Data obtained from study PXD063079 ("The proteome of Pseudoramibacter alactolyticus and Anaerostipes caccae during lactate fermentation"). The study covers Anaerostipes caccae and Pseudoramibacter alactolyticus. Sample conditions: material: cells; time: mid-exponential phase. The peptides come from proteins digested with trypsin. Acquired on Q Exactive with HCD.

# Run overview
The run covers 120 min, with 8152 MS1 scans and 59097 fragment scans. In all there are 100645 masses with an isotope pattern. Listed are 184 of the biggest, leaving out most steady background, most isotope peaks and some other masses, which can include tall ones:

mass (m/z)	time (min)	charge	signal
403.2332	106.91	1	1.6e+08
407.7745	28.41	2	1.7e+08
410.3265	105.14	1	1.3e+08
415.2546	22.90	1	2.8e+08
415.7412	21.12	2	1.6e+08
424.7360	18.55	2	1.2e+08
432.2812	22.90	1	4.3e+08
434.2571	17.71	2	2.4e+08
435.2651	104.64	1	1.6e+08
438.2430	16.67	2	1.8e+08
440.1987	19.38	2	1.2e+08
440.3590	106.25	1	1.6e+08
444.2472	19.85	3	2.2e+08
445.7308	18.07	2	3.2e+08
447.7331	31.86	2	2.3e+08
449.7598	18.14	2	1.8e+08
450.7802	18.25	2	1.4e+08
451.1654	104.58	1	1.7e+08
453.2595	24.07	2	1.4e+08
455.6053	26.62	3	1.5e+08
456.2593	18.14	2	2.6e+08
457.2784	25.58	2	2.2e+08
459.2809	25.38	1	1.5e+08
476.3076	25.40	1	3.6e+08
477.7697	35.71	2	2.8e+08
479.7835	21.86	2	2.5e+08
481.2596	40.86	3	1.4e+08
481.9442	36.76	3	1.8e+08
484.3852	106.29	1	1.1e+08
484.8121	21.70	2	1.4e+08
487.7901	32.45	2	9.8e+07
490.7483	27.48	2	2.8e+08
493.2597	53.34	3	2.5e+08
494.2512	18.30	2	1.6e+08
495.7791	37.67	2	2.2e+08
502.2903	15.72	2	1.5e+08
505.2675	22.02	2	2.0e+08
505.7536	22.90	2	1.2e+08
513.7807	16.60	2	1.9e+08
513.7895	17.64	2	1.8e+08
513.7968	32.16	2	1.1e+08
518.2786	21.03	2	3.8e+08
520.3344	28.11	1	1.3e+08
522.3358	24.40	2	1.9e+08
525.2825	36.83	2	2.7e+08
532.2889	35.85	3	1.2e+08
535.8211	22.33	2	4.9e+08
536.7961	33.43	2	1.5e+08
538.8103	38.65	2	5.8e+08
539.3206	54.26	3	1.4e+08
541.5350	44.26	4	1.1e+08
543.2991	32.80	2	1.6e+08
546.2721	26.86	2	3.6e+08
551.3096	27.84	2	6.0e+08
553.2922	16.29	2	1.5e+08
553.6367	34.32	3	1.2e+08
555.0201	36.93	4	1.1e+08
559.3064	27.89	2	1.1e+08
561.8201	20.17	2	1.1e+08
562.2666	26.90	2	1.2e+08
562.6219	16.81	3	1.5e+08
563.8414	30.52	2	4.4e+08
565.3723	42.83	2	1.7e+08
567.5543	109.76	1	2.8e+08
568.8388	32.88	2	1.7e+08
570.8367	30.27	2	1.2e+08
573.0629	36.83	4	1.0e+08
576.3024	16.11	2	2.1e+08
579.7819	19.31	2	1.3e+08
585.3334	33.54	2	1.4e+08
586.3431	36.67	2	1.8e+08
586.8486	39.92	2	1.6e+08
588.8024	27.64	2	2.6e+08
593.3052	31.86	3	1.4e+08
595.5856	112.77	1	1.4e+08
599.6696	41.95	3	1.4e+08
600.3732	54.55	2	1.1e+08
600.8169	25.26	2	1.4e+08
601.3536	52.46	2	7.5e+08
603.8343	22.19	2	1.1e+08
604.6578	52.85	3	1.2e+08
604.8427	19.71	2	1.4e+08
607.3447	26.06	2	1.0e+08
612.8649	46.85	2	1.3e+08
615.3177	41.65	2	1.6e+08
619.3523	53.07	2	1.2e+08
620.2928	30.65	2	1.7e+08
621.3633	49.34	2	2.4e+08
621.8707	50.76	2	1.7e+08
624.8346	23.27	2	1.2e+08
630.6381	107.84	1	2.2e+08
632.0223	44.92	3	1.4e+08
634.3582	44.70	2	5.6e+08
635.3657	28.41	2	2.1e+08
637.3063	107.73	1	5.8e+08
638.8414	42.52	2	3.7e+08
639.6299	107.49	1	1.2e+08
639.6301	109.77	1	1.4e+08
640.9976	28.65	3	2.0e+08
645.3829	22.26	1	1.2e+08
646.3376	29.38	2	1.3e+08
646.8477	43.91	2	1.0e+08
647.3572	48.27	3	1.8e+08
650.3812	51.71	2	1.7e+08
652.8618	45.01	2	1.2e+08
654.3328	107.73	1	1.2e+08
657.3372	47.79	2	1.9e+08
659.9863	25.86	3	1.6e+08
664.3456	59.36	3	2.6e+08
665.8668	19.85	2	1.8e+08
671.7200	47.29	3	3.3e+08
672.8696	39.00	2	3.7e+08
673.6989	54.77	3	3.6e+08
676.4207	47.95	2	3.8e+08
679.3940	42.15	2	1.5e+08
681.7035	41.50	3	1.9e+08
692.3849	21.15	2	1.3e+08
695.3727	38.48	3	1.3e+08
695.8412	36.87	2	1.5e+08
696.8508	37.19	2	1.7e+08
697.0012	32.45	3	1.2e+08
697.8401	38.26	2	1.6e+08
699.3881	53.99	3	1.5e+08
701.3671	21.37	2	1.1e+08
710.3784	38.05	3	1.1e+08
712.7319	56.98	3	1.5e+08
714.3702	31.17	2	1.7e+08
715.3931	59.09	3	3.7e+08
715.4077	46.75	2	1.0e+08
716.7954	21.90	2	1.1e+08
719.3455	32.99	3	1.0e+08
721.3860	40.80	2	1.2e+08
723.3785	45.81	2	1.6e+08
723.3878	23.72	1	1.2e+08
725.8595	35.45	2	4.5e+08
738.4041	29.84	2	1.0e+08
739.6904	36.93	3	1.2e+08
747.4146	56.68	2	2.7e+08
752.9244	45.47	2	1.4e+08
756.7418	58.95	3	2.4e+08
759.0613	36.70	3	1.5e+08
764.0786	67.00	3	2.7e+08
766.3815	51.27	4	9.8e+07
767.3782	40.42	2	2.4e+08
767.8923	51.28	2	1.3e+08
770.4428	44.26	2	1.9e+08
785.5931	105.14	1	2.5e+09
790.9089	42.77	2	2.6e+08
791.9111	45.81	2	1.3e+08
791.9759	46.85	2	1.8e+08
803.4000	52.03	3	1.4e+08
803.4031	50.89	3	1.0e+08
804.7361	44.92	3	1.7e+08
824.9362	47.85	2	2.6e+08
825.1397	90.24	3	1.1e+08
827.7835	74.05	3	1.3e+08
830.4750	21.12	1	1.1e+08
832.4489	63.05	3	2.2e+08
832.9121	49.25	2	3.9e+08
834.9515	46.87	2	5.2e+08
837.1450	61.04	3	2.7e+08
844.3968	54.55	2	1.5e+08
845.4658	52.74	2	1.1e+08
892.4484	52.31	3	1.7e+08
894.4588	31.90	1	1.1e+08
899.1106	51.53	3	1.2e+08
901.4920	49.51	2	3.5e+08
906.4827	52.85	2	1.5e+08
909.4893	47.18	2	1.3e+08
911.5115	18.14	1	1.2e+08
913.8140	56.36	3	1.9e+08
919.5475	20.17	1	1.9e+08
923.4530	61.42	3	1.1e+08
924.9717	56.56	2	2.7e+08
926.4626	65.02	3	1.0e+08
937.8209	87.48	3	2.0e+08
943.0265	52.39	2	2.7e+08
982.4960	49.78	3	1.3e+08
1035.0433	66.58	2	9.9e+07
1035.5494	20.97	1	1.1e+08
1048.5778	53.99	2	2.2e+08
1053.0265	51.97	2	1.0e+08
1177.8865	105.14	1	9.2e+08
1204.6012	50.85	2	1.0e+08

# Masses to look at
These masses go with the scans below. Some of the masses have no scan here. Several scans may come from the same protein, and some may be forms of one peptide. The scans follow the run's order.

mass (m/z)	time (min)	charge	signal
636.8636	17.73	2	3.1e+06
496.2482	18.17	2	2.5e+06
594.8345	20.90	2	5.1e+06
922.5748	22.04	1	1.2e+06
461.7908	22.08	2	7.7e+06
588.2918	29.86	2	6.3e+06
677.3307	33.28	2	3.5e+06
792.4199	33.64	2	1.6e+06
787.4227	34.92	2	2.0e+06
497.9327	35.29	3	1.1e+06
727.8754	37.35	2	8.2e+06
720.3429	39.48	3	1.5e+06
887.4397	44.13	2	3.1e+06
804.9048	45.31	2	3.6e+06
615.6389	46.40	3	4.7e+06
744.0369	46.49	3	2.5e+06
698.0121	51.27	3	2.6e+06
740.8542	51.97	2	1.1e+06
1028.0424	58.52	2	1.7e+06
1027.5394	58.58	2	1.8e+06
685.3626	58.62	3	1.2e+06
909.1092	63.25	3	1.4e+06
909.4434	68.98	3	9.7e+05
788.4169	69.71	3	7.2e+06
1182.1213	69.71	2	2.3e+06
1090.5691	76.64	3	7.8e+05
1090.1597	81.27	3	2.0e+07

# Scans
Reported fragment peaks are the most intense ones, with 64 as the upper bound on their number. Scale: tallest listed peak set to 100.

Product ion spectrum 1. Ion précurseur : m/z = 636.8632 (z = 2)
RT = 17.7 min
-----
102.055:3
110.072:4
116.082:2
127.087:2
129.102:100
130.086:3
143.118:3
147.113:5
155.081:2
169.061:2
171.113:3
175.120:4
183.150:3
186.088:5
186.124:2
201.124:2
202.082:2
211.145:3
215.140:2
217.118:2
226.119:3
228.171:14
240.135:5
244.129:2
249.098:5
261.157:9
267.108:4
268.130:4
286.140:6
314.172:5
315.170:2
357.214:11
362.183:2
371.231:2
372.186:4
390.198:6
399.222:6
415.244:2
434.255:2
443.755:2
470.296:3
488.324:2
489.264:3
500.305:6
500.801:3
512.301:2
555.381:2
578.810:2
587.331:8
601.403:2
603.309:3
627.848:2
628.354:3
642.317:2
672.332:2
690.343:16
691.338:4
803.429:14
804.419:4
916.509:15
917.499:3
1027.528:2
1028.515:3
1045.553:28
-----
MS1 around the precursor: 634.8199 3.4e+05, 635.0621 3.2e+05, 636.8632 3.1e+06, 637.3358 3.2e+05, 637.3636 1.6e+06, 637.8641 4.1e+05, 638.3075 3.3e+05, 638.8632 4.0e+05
Leading candidate: VKEIISNVENK
How sure: 0.99
Fragment ions: y1-H2O 129.10 | y9 1045.55 | y6 690.34 | y8 916.51 | y7 803.43 | b2 228.17 | b3 357.21 | y2 261.16 | y10^2 587.33 | y3 390.20 | y1 147.11 | y3-H2O 372.19 | imm E 102.06 | y5 603.31 | y1-NH3 130.09 | y4 489.26 | b4 470.30 | precursor-NH3^2 628.35 | b2-NH3 211.15 | y9-NH3 1028.52 | internal IS 201.12 | y2-NH3 244.13 | internal SN 202.08 | y9-H2O 1027.53 | internal KEI 371.23 | y6-H2O 672.33 | y10-NH3^2 578.81 | precursor-H2O^2 627.85

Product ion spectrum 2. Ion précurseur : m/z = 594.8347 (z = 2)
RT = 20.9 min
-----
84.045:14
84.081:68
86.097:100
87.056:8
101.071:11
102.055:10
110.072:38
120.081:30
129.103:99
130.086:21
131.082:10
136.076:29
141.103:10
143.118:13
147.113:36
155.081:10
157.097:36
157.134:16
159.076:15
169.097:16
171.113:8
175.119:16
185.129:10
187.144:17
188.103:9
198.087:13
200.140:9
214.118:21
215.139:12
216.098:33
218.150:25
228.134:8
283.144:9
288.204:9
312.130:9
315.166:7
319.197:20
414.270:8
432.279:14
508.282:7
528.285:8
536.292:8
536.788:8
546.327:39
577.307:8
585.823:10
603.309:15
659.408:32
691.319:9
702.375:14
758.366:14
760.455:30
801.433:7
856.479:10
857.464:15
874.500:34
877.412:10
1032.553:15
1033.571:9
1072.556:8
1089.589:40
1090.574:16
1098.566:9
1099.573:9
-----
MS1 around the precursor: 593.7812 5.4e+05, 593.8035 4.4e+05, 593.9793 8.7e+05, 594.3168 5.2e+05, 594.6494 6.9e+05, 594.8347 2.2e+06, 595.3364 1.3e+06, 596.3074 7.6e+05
Leading candidate: VGGTNTLNLTAK
How sure: 0.99
Fragment ions: imm L/I 86.10 | a2 129.10 | imm K-NH3 84.08 | y11 1089.59 | y5 546.33 | b2 157.10 | y1 147.11 | y8 874.50 | internal TN 216.10 | y6 659.41 | y7 760.46 | y2 218.15 | y1-NH3 130.09 | b3 214.12 | y3 319.20 | internal TL-CO 187.14 | y8-NH3 857.46 | internal GT 159.08 | y4 432.28 | internal TN-H2O 198.09 | internal TL 215.14 | internal GT-CO 131.08 | precursor-H2O^2 585.82 | y8-H2O 856.48 | y2-H2O 200.14 | internal TN-CO 188.10 | y11-NH3^2 536.79 | y11-NH3 1072.56 | internal LN 228.13 | y11-H2O^2 536.29 | imm N 87.06 | y4-H2O 414.27 | b4 315.17

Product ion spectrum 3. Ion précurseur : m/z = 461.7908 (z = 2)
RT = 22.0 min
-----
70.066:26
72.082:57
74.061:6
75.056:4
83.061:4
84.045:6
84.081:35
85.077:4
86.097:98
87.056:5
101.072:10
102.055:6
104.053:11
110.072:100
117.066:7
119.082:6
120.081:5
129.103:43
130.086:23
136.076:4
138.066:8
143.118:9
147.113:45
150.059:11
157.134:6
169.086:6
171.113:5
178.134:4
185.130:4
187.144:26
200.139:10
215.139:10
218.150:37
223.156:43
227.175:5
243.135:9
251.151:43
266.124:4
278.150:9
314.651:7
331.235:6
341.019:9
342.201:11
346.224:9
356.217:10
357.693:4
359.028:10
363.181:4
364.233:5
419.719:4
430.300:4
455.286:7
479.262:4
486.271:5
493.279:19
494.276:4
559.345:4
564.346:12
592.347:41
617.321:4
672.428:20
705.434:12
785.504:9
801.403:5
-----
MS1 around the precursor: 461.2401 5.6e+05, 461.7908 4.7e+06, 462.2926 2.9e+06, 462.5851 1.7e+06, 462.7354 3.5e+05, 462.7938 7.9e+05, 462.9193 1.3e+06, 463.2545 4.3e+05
Leading candidate: HLLEVIAK
How sure: 0.99
Fragment ions: imm H 110.07 | imm L/I 86.10 | imm V 72.08 | y1 147.11 | b2 251.15 | a2 223.16 | y1-H2O 129.10 | b5 592.35 | y2 218.15 | imm K-NH3 84.08 | y1-NH3 130.09 | y6 672.43 | b4 493.28 | b6 705.43 | internal LEV 342.20 | internal LLE 356.22 | internal LE-CO 215.14 | y2-H2O 200.14 | internal LE 243.14 | y7 785.50 | b3-H2O 346.22 | internal LLEV 455.29 | y3 331.24 | imm E-H2O 84.05 | internal IA-CO 157.13 | imm E 102.06 | internal LL 227.18 | b3 364.23 | y4 430.30 | y5 559.35 | internal IA 185.13

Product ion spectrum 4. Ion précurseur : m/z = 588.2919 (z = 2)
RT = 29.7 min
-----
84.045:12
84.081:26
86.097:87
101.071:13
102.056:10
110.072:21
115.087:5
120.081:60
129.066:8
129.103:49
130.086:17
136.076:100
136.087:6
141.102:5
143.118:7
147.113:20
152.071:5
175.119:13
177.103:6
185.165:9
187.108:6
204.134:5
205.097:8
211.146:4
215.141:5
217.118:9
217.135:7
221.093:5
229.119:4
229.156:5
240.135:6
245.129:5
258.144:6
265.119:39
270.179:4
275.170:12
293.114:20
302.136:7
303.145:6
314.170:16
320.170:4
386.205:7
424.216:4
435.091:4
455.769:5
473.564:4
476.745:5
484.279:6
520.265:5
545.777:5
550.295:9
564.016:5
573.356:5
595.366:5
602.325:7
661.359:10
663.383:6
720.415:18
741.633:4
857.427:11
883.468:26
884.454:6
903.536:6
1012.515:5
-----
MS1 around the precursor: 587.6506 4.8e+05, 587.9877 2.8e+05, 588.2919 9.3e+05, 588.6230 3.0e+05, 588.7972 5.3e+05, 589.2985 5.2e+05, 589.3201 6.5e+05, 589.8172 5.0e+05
Leading candidate: YEYGLFQQK
How sure: 0.99
Fragment ions: imm Y 136.08 | imm L/I 86.10 | imm F 120.08 | y1-H2O 129.10 | a2 265.12 | y7 883.47 | imm K-NH3 84.08 | b2 293.11 | y1 147.11 | y6 720.42 | y1-NH3 130.09 | imm Q 101.07 | y2 275.17 | imm E-H2O 84.05 | imm E 102.06 | y4 550.30 | y3-NH3 386.21 | y2-NH3 258.14 | y5 663.38 | y8 1012.52 | internal YG 221.09

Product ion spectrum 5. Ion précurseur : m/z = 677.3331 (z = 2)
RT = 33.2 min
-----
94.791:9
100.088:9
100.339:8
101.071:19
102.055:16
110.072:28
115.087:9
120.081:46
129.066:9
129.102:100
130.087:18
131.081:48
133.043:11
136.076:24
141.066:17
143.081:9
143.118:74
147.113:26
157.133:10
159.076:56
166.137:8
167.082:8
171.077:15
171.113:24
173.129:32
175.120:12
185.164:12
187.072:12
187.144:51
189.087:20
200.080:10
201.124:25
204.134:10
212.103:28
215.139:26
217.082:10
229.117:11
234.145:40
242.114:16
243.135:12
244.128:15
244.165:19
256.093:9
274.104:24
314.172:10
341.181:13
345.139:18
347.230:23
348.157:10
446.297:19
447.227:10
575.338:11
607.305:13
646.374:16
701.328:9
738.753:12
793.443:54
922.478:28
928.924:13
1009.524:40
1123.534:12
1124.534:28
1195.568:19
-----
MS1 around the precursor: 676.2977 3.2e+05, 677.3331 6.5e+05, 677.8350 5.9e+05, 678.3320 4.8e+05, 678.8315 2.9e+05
Leading candidate: ASADSEFAEVISK
How sure: 0.99
Fragment ions: y1-H2O 129.10 | b2 159.08 | y7 793.44 | a2 131.08 | imm F 120.08 | y9 1009.52 | y2 234.15 | y10 1124.53 | b3-H2O 212.10 | y8 922.48 | y1 147.11 | internal SAD 274.10 | y3 347.23 | y11 1195.57 | y4 446.30 | b4 345.14 | y1-NH3 130.09 | b2-H2O 141.07 | imm E 102.06 | y6 646.37 | y5 575.34 | internal EFA 348.16 | internal SAD-H2O 256.09

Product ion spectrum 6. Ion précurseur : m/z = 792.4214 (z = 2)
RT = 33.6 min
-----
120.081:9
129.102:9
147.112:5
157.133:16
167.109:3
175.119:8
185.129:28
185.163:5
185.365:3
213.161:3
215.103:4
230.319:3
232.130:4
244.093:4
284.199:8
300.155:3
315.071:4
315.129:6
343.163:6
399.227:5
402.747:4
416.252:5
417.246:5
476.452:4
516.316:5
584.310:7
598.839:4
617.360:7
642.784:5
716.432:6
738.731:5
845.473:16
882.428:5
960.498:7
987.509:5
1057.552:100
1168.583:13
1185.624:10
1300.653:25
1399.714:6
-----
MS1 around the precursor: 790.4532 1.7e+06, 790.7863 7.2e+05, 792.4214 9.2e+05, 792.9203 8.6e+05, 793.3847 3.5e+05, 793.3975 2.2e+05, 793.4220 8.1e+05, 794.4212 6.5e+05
Leading candidate: ALVDQPDEVTVIER
How sure: 0.99
Fragment ions: y9 1057.55 | b2 185.13 | y11 1300.65 | a2 157.13 | y7 845.47 | y10-NH3 1168.58 | y10 1185.62 | b3 284.20 | y1 175.12 | y5 617.36 | y8 960.50 | y10-H2O^2 584.31 | y6 716.43 | internal VDQ 343.16 | y12 1399.71 | y3 417.25 | internal LV-CO 185.16 | b4 399.23 | y4 516.32 | internal DQ 244.09 | internal VD 215.10 | internal LV 213.16

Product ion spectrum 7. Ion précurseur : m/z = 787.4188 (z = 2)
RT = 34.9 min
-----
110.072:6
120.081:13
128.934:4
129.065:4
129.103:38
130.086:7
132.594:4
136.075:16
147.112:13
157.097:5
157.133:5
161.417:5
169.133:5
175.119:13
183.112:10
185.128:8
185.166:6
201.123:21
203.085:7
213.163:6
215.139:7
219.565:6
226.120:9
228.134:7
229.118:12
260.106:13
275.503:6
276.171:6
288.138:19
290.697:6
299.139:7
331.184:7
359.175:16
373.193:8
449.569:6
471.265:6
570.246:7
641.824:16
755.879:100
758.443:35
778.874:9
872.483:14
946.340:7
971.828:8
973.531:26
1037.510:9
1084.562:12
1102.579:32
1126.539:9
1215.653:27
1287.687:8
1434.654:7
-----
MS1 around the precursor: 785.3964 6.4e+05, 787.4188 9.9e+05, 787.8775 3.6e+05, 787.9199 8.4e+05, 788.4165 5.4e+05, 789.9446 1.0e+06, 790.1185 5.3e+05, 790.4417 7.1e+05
Leading candidate: VGMAIETNPNSSLLK
How sure: 0.99
Fragment ions: a2 129.10 | y7 758.44 | y10 1102.58 | y11 1215.65 | y9 973.53 | b3 288.14 | b4 359.18 | y8 872.48 | y1 147.11 | internal GMA 260.11 | y10-H2O 1084.56 | internal GMAI 373.19 | y1-NH3 130.09 | b2 157.10

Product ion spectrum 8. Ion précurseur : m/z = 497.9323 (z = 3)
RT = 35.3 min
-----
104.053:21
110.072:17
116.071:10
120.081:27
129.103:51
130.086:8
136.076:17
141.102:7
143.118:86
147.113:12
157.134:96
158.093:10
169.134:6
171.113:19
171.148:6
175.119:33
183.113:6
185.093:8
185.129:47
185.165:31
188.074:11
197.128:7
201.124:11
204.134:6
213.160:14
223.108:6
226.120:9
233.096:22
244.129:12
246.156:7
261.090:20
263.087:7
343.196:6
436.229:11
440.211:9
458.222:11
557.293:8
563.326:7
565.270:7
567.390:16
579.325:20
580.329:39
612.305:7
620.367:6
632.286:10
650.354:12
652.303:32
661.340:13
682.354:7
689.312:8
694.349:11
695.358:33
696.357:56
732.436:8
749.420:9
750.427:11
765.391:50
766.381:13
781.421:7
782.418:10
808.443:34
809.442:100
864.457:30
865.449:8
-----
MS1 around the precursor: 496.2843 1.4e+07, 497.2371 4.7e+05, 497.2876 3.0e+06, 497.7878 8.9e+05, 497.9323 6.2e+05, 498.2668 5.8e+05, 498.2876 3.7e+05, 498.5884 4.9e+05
Leading candidate: GIVDDKVISEFNR
How sure: 0.99
Fragment ions: a2 143.12 | y6 765.39 | y1 175.12 | y5 652.30 | y7 864.46 | imm F 120.08 | b2 171.11 | y11^2 661.34 | y3 436.23 | internal VDDK 458.22 | y1-NH3 158.09 | y4 565.27 | internal DKV 343.20

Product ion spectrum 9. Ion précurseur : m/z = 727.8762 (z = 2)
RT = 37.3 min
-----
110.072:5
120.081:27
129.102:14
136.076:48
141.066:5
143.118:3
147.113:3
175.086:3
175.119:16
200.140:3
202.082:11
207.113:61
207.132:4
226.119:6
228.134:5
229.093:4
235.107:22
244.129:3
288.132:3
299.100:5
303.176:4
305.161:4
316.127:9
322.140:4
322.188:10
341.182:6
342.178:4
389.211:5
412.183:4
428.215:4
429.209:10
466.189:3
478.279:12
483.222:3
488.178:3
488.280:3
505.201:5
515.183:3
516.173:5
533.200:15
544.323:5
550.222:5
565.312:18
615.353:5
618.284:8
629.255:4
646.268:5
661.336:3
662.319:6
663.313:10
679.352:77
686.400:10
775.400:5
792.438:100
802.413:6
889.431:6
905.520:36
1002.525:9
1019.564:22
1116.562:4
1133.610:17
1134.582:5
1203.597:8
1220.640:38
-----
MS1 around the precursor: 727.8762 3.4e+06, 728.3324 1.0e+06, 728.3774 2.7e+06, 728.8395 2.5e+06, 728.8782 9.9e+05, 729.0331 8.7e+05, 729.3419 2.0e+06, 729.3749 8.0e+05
Leading candidate: AYSNNLINSGVFR
How sure: 0.99
Fragment ions: y7 792.44 | y6 679.35 | a2 207.11 | imm Y 136.08 | y11 1220.64 | y8 905.52 | imm F 120.08 | y9 1019.56 | b2 235.11 | y5 565.31 | y10 1133.61 | y1 175.12 | b5-NH3 533.20 | y4 478.28 | internal SN 202.08 | internal SNNL 429.21 | y2 322.19 | b6 663.31 | internal SNN 316.13 | internal SGV-H2O 226.12 | y6-NH3 662.32 | internal NL 228.13 | b5 550.22 | y2-NH3 305.16 | internal NN 229.09 | internal NNL 342.18 | b3 322.14 | internal SGV 244.13 | internal NL-CO 200.14 | y6-H2O 661.34

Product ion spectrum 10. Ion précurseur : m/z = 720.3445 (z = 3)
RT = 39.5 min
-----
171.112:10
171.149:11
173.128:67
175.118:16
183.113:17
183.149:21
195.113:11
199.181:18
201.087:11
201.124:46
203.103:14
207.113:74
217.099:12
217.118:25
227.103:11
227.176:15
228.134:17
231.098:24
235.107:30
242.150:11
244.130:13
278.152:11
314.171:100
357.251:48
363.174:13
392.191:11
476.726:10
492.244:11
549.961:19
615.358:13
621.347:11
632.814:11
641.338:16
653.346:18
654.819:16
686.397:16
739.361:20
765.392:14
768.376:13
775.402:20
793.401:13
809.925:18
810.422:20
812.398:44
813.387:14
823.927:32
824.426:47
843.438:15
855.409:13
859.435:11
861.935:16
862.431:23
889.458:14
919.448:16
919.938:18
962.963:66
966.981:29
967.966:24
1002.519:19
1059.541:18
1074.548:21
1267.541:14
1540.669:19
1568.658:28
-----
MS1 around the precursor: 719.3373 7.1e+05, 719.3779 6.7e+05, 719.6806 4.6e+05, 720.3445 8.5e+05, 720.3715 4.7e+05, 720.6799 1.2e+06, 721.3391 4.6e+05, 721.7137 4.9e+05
Leading candidate: AYSDVFGDRYYGSYSAPLK
How sure: 0.80
Fragment ions: a2 207.11 | y17^2 962.96 | y3 357.25 | y14^2 812.40 | b2 235.11 | y15^2 isotope 862.43 | y15^2 861.94 | y16^2 919.45 | b2-H2O 217.10

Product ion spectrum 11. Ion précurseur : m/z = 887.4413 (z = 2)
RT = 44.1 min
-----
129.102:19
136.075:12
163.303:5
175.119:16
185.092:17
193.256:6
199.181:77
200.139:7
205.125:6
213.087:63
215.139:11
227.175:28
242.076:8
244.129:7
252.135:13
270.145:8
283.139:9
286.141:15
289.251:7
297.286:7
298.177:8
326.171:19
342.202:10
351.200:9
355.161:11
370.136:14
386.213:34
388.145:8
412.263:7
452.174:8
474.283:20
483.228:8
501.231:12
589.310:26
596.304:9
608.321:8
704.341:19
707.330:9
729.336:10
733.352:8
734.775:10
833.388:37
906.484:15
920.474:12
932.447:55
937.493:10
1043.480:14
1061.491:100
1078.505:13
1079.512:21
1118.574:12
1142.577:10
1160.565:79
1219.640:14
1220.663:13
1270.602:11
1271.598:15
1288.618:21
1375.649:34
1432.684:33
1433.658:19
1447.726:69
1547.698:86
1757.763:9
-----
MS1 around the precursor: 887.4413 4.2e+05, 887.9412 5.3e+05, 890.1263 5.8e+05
Leading candidate: IIDGSQVEVEDDWLR
How sure: 0.99
Fragment ions: y8 1061.49 | y13 1547.70 | y9 1160.57 | a2 199.18 | y7 932.45 | y11 1375.65 | y12 1432.68 | b2 227.18 | y4 589.31 | y10 1288.62 | y3 474.28 | y5 704.34 | y1 175.12 | y10-NH3 1271.60 | internal IDG 286.14 | y8-H2O 1043.48 | y10-H2O 1270.60 | b3 342.20 | b6-H2O 596.30 | internal DGSQ 388.15

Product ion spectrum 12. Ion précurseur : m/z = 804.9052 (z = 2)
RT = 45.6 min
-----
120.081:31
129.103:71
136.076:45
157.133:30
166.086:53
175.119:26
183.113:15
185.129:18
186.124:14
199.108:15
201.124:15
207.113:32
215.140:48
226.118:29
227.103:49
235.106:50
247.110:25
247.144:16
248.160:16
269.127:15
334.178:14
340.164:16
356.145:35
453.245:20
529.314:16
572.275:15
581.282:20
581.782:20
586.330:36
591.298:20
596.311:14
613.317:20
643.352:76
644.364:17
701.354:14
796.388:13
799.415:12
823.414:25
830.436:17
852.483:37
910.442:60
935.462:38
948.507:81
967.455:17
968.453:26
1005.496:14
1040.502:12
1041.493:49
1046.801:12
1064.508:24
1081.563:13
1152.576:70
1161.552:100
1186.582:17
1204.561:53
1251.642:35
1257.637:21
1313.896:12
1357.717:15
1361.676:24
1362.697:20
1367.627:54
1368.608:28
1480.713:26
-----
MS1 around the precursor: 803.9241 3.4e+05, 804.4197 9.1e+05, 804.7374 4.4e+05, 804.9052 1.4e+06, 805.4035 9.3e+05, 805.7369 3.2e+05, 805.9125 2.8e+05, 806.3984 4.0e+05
Leading candidate: KLYYMSAEFLMGR
How sure: 0.99
Fragment ions: y8 910.44 | y11 1367.63 | y10 1204.56 | y9 1041.49 | imm Y 136.08 | imm F 120.08 | y12 1480.71 | y1 175.12 | b8-H2O 968.45 | y7 823.41 | precursor-NH3^2 796.39

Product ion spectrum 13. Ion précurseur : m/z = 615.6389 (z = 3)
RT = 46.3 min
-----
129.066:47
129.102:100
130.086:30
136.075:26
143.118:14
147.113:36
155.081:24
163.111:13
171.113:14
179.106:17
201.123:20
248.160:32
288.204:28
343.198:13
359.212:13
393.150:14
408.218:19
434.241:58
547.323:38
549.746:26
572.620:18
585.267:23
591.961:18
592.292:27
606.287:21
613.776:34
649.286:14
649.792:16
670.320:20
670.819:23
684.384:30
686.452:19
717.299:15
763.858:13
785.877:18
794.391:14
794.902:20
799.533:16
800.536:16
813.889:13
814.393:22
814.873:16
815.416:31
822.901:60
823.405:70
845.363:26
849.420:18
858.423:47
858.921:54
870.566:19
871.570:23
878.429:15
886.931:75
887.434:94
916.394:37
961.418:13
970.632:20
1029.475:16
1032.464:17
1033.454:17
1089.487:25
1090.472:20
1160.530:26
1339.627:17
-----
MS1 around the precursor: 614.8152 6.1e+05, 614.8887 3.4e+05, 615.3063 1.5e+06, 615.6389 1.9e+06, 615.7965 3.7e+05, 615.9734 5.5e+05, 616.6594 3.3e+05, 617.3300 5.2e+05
Leading candidate: AGAGC[+57.0215]IRDDIMHLWTK isolated at M+1
How sure: 0.99
Fragment ions: y1-H2O 129.10 | y15^2 isotope 887.43 | y15^2 886.93 | y13^2 isotope 823.41 | y13^2 822.90 | y3 434.24 | y14^2 isotope 858.92 | b2 129.07 | y14^2 858.42 | y4 547.32 | b9 916.39 | y1 147.11 | y2 248.16 | y6 815.42 | y5 684.38 | y1-NH3 130.09 | b11 1160.53 | y13-NH3^2 814.39 | y6^2 408.22 | y14-H2O^2 849.42 | y12-NH3^2 785.88 | y14^3 572.62 | b12^2 isotope 649.79 | b10 1029.48 | y15-NH3^2 878.43 | b12^2 649.29 | y12^2 794.39 | y13-H2O^2 813.89

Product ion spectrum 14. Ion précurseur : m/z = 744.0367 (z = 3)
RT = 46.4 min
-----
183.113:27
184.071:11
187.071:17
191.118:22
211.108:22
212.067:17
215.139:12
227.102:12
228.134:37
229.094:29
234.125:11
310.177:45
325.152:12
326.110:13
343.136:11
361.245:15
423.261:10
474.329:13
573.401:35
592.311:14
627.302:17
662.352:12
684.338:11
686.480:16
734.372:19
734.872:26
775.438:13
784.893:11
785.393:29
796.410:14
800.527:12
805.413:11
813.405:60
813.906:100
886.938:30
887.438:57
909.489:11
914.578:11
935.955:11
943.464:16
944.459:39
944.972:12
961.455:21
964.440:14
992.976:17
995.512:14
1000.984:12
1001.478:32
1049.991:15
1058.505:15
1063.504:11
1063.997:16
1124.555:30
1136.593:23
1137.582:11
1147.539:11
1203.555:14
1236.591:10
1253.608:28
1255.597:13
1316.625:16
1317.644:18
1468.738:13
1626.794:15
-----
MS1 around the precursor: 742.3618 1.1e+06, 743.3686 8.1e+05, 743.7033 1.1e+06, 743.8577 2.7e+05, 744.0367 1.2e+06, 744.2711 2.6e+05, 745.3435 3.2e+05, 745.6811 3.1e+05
Leading candidate: LNNNFGTTLEEATRDELYK isolated at M+2
How sure: 0.80
Not ruled out: LNNN[+0.9840]FGTTLEEATRDELYK isolated at M+1 - 0.15
Fragment ions (best match): y14^2 isotope 813.91 | y14^2 813.41 | y15^2 isotope 887.44 | y2 310.18 | b2 228.13 | y17^2 isotope 1001.48 | y9 1124.56 | y15^2 886.94 | y13^2 isotope 785.39 | y10 1253.61 | y12^2 isotope 734.87 | b2-NH3 211.11 | y12^2 734.37 | y10^2 627.30 | y8 995.51 | y17^2 1000.98 | b3-NH3 325.15 | y13^2 784.89 | internal NNN 343.14 | y6-H2O 805.41 | y10-NH3 1236.59 | y3 423.26

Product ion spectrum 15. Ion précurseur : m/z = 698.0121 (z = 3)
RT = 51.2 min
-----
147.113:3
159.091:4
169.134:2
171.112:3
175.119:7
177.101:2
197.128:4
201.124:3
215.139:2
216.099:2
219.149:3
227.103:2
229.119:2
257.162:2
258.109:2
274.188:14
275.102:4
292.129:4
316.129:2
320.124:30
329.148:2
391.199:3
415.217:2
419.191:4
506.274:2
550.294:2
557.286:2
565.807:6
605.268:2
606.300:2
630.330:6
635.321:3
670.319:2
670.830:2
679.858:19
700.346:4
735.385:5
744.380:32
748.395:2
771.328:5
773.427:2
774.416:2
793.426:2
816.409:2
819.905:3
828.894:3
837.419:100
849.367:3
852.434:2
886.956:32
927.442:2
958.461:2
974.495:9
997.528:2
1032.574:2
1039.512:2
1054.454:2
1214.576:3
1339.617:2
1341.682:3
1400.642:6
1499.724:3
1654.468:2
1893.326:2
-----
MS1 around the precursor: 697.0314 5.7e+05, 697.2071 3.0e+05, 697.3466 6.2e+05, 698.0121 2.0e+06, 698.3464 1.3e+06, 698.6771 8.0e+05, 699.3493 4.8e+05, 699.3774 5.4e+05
Leading candidate: DGFVWEVERPELTMEVR
How sure: 0.99
Fragment ions: y13^2 837.42 | y14^2 886.96 | y12^2 744.38 | b3 320.12 | y11^2 679.86 | y2 274.19 | y8 974.50 | y1 175.12 | y10^2 630.33 | y9^2 565.81 | y12-H2O^2 735.39 | internal LT-H2O 197.13 | imm W 159.09 | b4 419.19 | a3 292.13 | y11-NH3 1341.68 | internal EV-CO 201.12 | a4 391.20 | y5 635.32 | y13-NH3^2 828.89 | b5 605.27 | internal WE 316.13 | internal EV 229.12 | internal PE 227.10 | y6 748.40 | y2-NH3 257.16 | internal LT 215.14 | y9-NH3^2 557.29

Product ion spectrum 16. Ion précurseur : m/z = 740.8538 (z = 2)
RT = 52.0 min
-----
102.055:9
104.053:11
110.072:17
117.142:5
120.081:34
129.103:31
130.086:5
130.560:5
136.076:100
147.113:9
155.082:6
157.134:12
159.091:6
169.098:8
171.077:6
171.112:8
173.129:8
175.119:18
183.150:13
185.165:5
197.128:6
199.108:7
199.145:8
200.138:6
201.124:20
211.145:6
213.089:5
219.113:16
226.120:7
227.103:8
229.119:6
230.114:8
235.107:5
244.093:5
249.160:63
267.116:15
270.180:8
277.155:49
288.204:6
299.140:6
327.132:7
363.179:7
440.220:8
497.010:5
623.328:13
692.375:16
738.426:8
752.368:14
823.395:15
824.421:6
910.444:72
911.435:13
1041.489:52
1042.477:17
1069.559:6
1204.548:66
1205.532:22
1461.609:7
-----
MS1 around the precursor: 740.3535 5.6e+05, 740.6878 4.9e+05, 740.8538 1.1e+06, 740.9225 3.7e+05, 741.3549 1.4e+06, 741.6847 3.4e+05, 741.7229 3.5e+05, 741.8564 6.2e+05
Against scan 12, this peptide measures about 128.10 Da lighter. The peaks in common include that scan's y1, y8, y9 and y10.
Leading candidate: LYYMSAEFLMGR
How sure: 0.99
Fragment ions: imm Y 136.08 | y8 910.44 | y10 1204.55 | a2 249.16 | y9 1041.49 | b2 277.16 | imm F 120.08 | y1 175.12 | y6 752.37 | y5 623.33 | imm M 104.05 | imm E 102.06 | b3 440.22 | internal YY 327.13 | y3 363.18 | internal YY-CO 299.14

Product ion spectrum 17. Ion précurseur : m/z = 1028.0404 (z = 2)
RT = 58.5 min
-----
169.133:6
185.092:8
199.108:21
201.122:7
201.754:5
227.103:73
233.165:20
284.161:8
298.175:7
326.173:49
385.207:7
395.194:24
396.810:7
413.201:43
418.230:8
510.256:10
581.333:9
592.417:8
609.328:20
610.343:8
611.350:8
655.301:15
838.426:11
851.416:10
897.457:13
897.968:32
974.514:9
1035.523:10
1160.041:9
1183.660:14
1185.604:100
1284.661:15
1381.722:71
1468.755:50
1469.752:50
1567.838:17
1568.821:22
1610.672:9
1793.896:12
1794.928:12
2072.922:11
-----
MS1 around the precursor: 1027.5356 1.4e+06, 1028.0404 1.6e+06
Leading candidate: FIPEVSPVPDEIEAIAEAK isolated at M+1
How sure: 0.90
Fragment ions: y11 1185.60 | y13 1381.72 | y14 isotope 1469.75 | y14 1468.76 | internal PEV 326.17 | internal PEVS 413.20 | internal PEVSPV 609.33 | a2 233.17 | y15 1567.84 | y12 1284.66 | y17^2 897.46 | y17 1793.90 | internal PEVSP 510.26 | y4 418.23 | internal VSP 284.16 | y2-NH3 201.12 | internal EAIA 385.21

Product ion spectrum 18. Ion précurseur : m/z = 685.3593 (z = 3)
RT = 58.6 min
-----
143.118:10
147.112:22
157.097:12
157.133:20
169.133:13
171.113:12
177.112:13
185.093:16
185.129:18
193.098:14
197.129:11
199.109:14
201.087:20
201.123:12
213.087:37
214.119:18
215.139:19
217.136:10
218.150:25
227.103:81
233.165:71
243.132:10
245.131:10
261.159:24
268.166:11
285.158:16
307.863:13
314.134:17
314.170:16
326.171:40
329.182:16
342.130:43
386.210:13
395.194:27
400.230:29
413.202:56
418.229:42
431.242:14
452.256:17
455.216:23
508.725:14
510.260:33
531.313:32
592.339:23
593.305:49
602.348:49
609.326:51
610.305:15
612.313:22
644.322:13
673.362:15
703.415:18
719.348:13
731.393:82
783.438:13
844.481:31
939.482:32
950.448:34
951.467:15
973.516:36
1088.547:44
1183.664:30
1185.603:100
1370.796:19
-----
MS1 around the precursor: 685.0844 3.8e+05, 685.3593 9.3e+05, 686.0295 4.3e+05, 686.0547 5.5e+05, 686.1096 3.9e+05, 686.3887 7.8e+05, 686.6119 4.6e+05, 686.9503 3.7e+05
Leading candidate: FIPEVSPVPDEIEAIAEAK
How sure: 0.90
Fragment ions: y11 1185.60 | y7 731.39 | a2 233.17 | internal PEVS 413.20 | internal PEVSPV 609.33 | y6 602.35 | y11^2 593.31 | y10 1088.55 | internal PDE 342.13 | y4 418.23 | internal PEV 326.17 | y9 973.52 | y5 531.31 | y8 844.48 | y2 218.15 | b2 261.16 | internal PDEI 455.22 | y1 147.11 | y3-H2O 329.18 | internal IEA 314.17 | b6 673.36 | y2-NH3 201.12

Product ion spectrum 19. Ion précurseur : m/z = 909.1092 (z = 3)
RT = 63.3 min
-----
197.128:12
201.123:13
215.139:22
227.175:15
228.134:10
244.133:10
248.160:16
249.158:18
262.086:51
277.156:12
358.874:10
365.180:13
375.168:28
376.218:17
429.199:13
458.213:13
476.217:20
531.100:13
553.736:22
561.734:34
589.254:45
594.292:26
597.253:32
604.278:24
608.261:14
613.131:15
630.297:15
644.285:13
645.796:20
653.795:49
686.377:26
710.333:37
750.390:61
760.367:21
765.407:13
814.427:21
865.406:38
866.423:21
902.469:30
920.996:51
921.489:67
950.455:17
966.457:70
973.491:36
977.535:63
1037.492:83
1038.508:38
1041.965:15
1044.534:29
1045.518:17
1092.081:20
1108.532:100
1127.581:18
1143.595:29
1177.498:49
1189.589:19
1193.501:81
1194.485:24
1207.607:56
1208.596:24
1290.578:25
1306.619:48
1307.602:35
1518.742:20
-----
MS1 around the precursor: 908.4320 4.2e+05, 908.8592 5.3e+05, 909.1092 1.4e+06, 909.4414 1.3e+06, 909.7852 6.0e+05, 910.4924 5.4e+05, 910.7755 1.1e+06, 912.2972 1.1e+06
Leading candidate: ASADSEFAEVISKVLYPADDHM[+15.9949]QGK isolated at M+1
How sure: 0.40
Fragment ions: y10 1177.50 | y10^2 589.25 | y17^2 973.49 | y11 1290.58 | y11^2 645.80

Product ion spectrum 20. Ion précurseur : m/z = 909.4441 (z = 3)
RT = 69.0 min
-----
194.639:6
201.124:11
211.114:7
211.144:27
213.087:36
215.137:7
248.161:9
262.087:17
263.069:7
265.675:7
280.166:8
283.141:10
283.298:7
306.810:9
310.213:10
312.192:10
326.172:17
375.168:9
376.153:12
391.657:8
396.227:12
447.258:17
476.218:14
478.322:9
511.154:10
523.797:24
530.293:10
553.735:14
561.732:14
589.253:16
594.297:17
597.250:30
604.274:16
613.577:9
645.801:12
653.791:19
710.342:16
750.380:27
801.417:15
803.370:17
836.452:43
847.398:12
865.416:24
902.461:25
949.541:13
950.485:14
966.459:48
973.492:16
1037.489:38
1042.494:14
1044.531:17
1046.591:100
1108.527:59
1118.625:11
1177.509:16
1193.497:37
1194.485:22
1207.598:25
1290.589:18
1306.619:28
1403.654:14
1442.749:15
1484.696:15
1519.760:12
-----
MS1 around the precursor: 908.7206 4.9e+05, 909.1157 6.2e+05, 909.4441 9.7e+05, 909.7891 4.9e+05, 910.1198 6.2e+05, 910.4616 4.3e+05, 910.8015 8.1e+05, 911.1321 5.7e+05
Leading candidate: none found

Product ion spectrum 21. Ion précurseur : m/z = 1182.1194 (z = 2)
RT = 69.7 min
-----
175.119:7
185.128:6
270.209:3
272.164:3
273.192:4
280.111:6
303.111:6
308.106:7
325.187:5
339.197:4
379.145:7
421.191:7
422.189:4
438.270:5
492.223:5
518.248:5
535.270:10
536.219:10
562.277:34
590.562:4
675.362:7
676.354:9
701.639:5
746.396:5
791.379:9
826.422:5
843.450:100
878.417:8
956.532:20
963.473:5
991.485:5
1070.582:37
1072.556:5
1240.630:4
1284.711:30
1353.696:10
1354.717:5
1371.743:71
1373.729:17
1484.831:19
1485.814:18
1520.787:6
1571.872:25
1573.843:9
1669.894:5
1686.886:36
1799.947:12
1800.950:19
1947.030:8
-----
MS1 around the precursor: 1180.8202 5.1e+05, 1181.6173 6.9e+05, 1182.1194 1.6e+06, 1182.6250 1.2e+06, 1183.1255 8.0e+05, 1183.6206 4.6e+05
Leading candidate: LAAC[+57.0215]FLDSLSTLNLPAIGC[+57.0215]GIR isolated at M+1
How sure: 0.99
Fragment ions: y8 843.45 | y13 1371.74 | y10 1070.58 | y16 1686.89 | y5 562.28 | y12 1284.71 | y15 1571.87 | y9 956.53 | b17 1800.95 | y14 1484.83 | y17 1799.95 | internal C[+57.0215]FLD 536.22 | b7 791.38 | b6 676.35 | y18 1947.03 | b8 878.42 | internal C[+57.0215]F 308.11 | internal C[+57.0215]FL 421.19 | y6 675.36 | internal AC[+57.0215]F 379.15 | y1 175.12 | internal AAC[+57.0215] 303.11 | internal C[+57.0215]F-CO 280.11 | b2 185.13 | b9 991.49 | y8-NH3 826.42 | y13-NH3 1354.72 | internal NLP 325.19 | b16-H2O 1669.89 | y7 746.40 | internal LNLP 438.27

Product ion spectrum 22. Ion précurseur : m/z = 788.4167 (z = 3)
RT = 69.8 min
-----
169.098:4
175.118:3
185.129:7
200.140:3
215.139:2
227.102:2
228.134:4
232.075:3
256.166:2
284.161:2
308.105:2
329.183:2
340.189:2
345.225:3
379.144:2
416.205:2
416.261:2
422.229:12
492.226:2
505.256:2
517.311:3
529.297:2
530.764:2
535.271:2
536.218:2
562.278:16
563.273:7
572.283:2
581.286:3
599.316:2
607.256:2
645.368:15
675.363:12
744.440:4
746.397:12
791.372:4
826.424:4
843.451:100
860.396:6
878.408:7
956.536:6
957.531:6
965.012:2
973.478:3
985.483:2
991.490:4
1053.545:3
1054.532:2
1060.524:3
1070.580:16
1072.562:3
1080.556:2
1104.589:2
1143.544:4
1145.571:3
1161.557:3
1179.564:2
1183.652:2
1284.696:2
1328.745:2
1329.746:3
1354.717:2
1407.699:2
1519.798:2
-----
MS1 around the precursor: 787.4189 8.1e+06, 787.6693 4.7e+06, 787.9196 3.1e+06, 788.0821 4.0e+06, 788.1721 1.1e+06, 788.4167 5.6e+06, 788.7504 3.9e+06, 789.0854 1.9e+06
Leading candidate: LAAC[+57.0215]FLDSLSTLNLPAIGC[+57.0215]GIR isolated at M+1
How sure: 0.99
Fragment ions: y8 843.45 | y5 562.28 | y10 1070.58 | y8^2 422.23 | y7 746.40 | y6 675.36 | b5 563.27 | b2 185.13 | b8 878.41 | y9 isotope 957.53 | b8-H2O 860.40 | y9 956.54 | b7 791.37 | y8-NH3 826.42 | internal PA 169.10 | b9 991.49 | internal LN 228.13 | y10-NH3 1053.55 | y1 175.12 | y3 345.23 | internal AC[+57.0215] 232.08 | b10-H2O 1060.52 | b9-H2O 973.48 | b11-H2O 1161.56 | internal LN-CO 200.14 | b3 256.17 | internal TLN 329.18 | y12 1284.70 | y4 505.26 | internal C[+57.0215]FLD 536.22 | y20-H2O^2 1080.56 | y13-NH3 1354.72 | b14 1519.80 | y11 1183.65 | internal TL 215.14 | y18-H2O^2 965.01 | internal AC[+57.0215]FL 492.23 | a5 535.27 | internal AC[+57.0215]F 379.14 | internal C[+57.0215]F 308.11 | b11 1179.56

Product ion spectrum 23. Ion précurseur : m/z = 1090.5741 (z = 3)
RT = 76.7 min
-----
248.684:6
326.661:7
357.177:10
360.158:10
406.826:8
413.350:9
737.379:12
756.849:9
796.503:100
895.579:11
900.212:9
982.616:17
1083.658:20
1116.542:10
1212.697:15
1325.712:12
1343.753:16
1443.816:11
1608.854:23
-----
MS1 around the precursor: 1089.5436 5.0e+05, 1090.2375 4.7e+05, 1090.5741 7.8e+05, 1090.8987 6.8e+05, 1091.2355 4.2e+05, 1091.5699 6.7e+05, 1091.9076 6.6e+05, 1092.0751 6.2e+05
Leading candidate: none found

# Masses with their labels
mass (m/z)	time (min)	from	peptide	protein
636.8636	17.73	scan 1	VKEIISNVENK	glgP
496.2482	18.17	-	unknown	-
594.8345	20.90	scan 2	VGGTNTLNLTAK	Fibronectin type III domain protein (B0MIZ8)
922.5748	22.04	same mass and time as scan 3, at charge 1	HLLEVIAK	khpA
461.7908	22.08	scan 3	HLLEVIAK	khpA
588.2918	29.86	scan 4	YEYGLFQQK	glgP
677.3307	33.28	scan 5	ASADSEFAEVISK	glgP
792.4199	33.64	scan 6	ALVDQPDEVTVIER	khpA
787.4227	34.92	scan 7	VGMAIETNPNSSLLK	ATLF-like domain-containing protein (B0M9M2)
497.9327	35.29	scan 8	GIVDDKVISEFNR	ATLF-like domain-containing protein (B0M9M2)
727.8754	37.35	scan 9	AYSNNLINSGVFR	glgP
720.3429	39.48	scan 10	AYSDVFGDRYYGSYSAPLK (uncertain)	Fibronectin type III domain protein (B0MIZ8), if the peptide is right
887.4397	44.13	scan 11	IIDGSQVEVEDDWLR	glgP
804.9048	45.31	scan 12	KLYYMSAEFLMGR	glgP
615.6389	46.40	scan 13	AGAGC[+57.0215]IRDDIMHLWTK isolated at M+1	glgP
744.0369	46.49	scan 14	LNNNFGTTLEEATRDELYK isolated at M+2 (uncertain)	glgP
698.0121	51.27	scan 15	DGFVWEVERPELTMEVR	glgP
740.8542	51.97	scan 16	LYYMSAEFLMGR	glgP
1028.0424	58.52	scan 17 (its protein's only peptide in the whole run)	FIPEVSPVPDEIEAIAEAK isolated at M+1	Uncharacterized protein (B0MA30) (rests on one peptide)
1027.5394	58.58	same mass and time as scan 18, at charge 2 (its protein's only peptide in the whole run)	FIPEVSPVPDEIEAIAEAK	Uncharacterized protein (B0MA30) (rests on one peptide)
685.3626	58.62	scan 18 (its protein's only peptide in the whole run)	FIPEVSPVPDEIEAIAEAK	Uncharacterized protein (B0MA30) (rests on one peptide)
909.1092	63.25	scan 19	ASADSEFAEVISKVLYPADDHM[+15.9949]QGK isolated at M+1 (only a guess)	glgP, if the peptide is right
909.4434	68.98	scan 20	unknown	-
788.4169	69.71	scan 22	LAAC[+57.0215]FLDSLSTLNLPAIGC[+57.0215]GIR isolated at M+1	glgP
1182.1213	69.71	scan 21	LAAC[+57.0215]FLDSLSTLNLPAIGC[+57.0215]GIR isolated at M+1	glgP
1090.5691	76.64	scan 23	unknown	-
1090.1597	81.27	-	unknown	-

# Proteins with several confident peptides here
- Scans 1, 4, 5, 9, 11, 12, 13, 14, 15, 16, 21 and 22: 11 peptides of Alpha-1,4 glucan phosphorylase (glgP, B0M9V7, Anaerostipes caccae). These scans cover residues 10-55, 67-92, 125-187 and 255-267 of its 817 residues. Scan 19 may belong here too.
- Scans 3 and 6: 2 peptides of RNA-binding protein KhpA (khpA, B0MJ61, Anaerostipes caccae). These scans cover residues 3-24 of its 75 residues.
- Scans 7 and 8: 2 peptides of ATLF-like domain-containing protein (ANACAC_00244, B0M9M2, Anaerostipes caccae). These scans cover residues 58-85 of its 188 residues.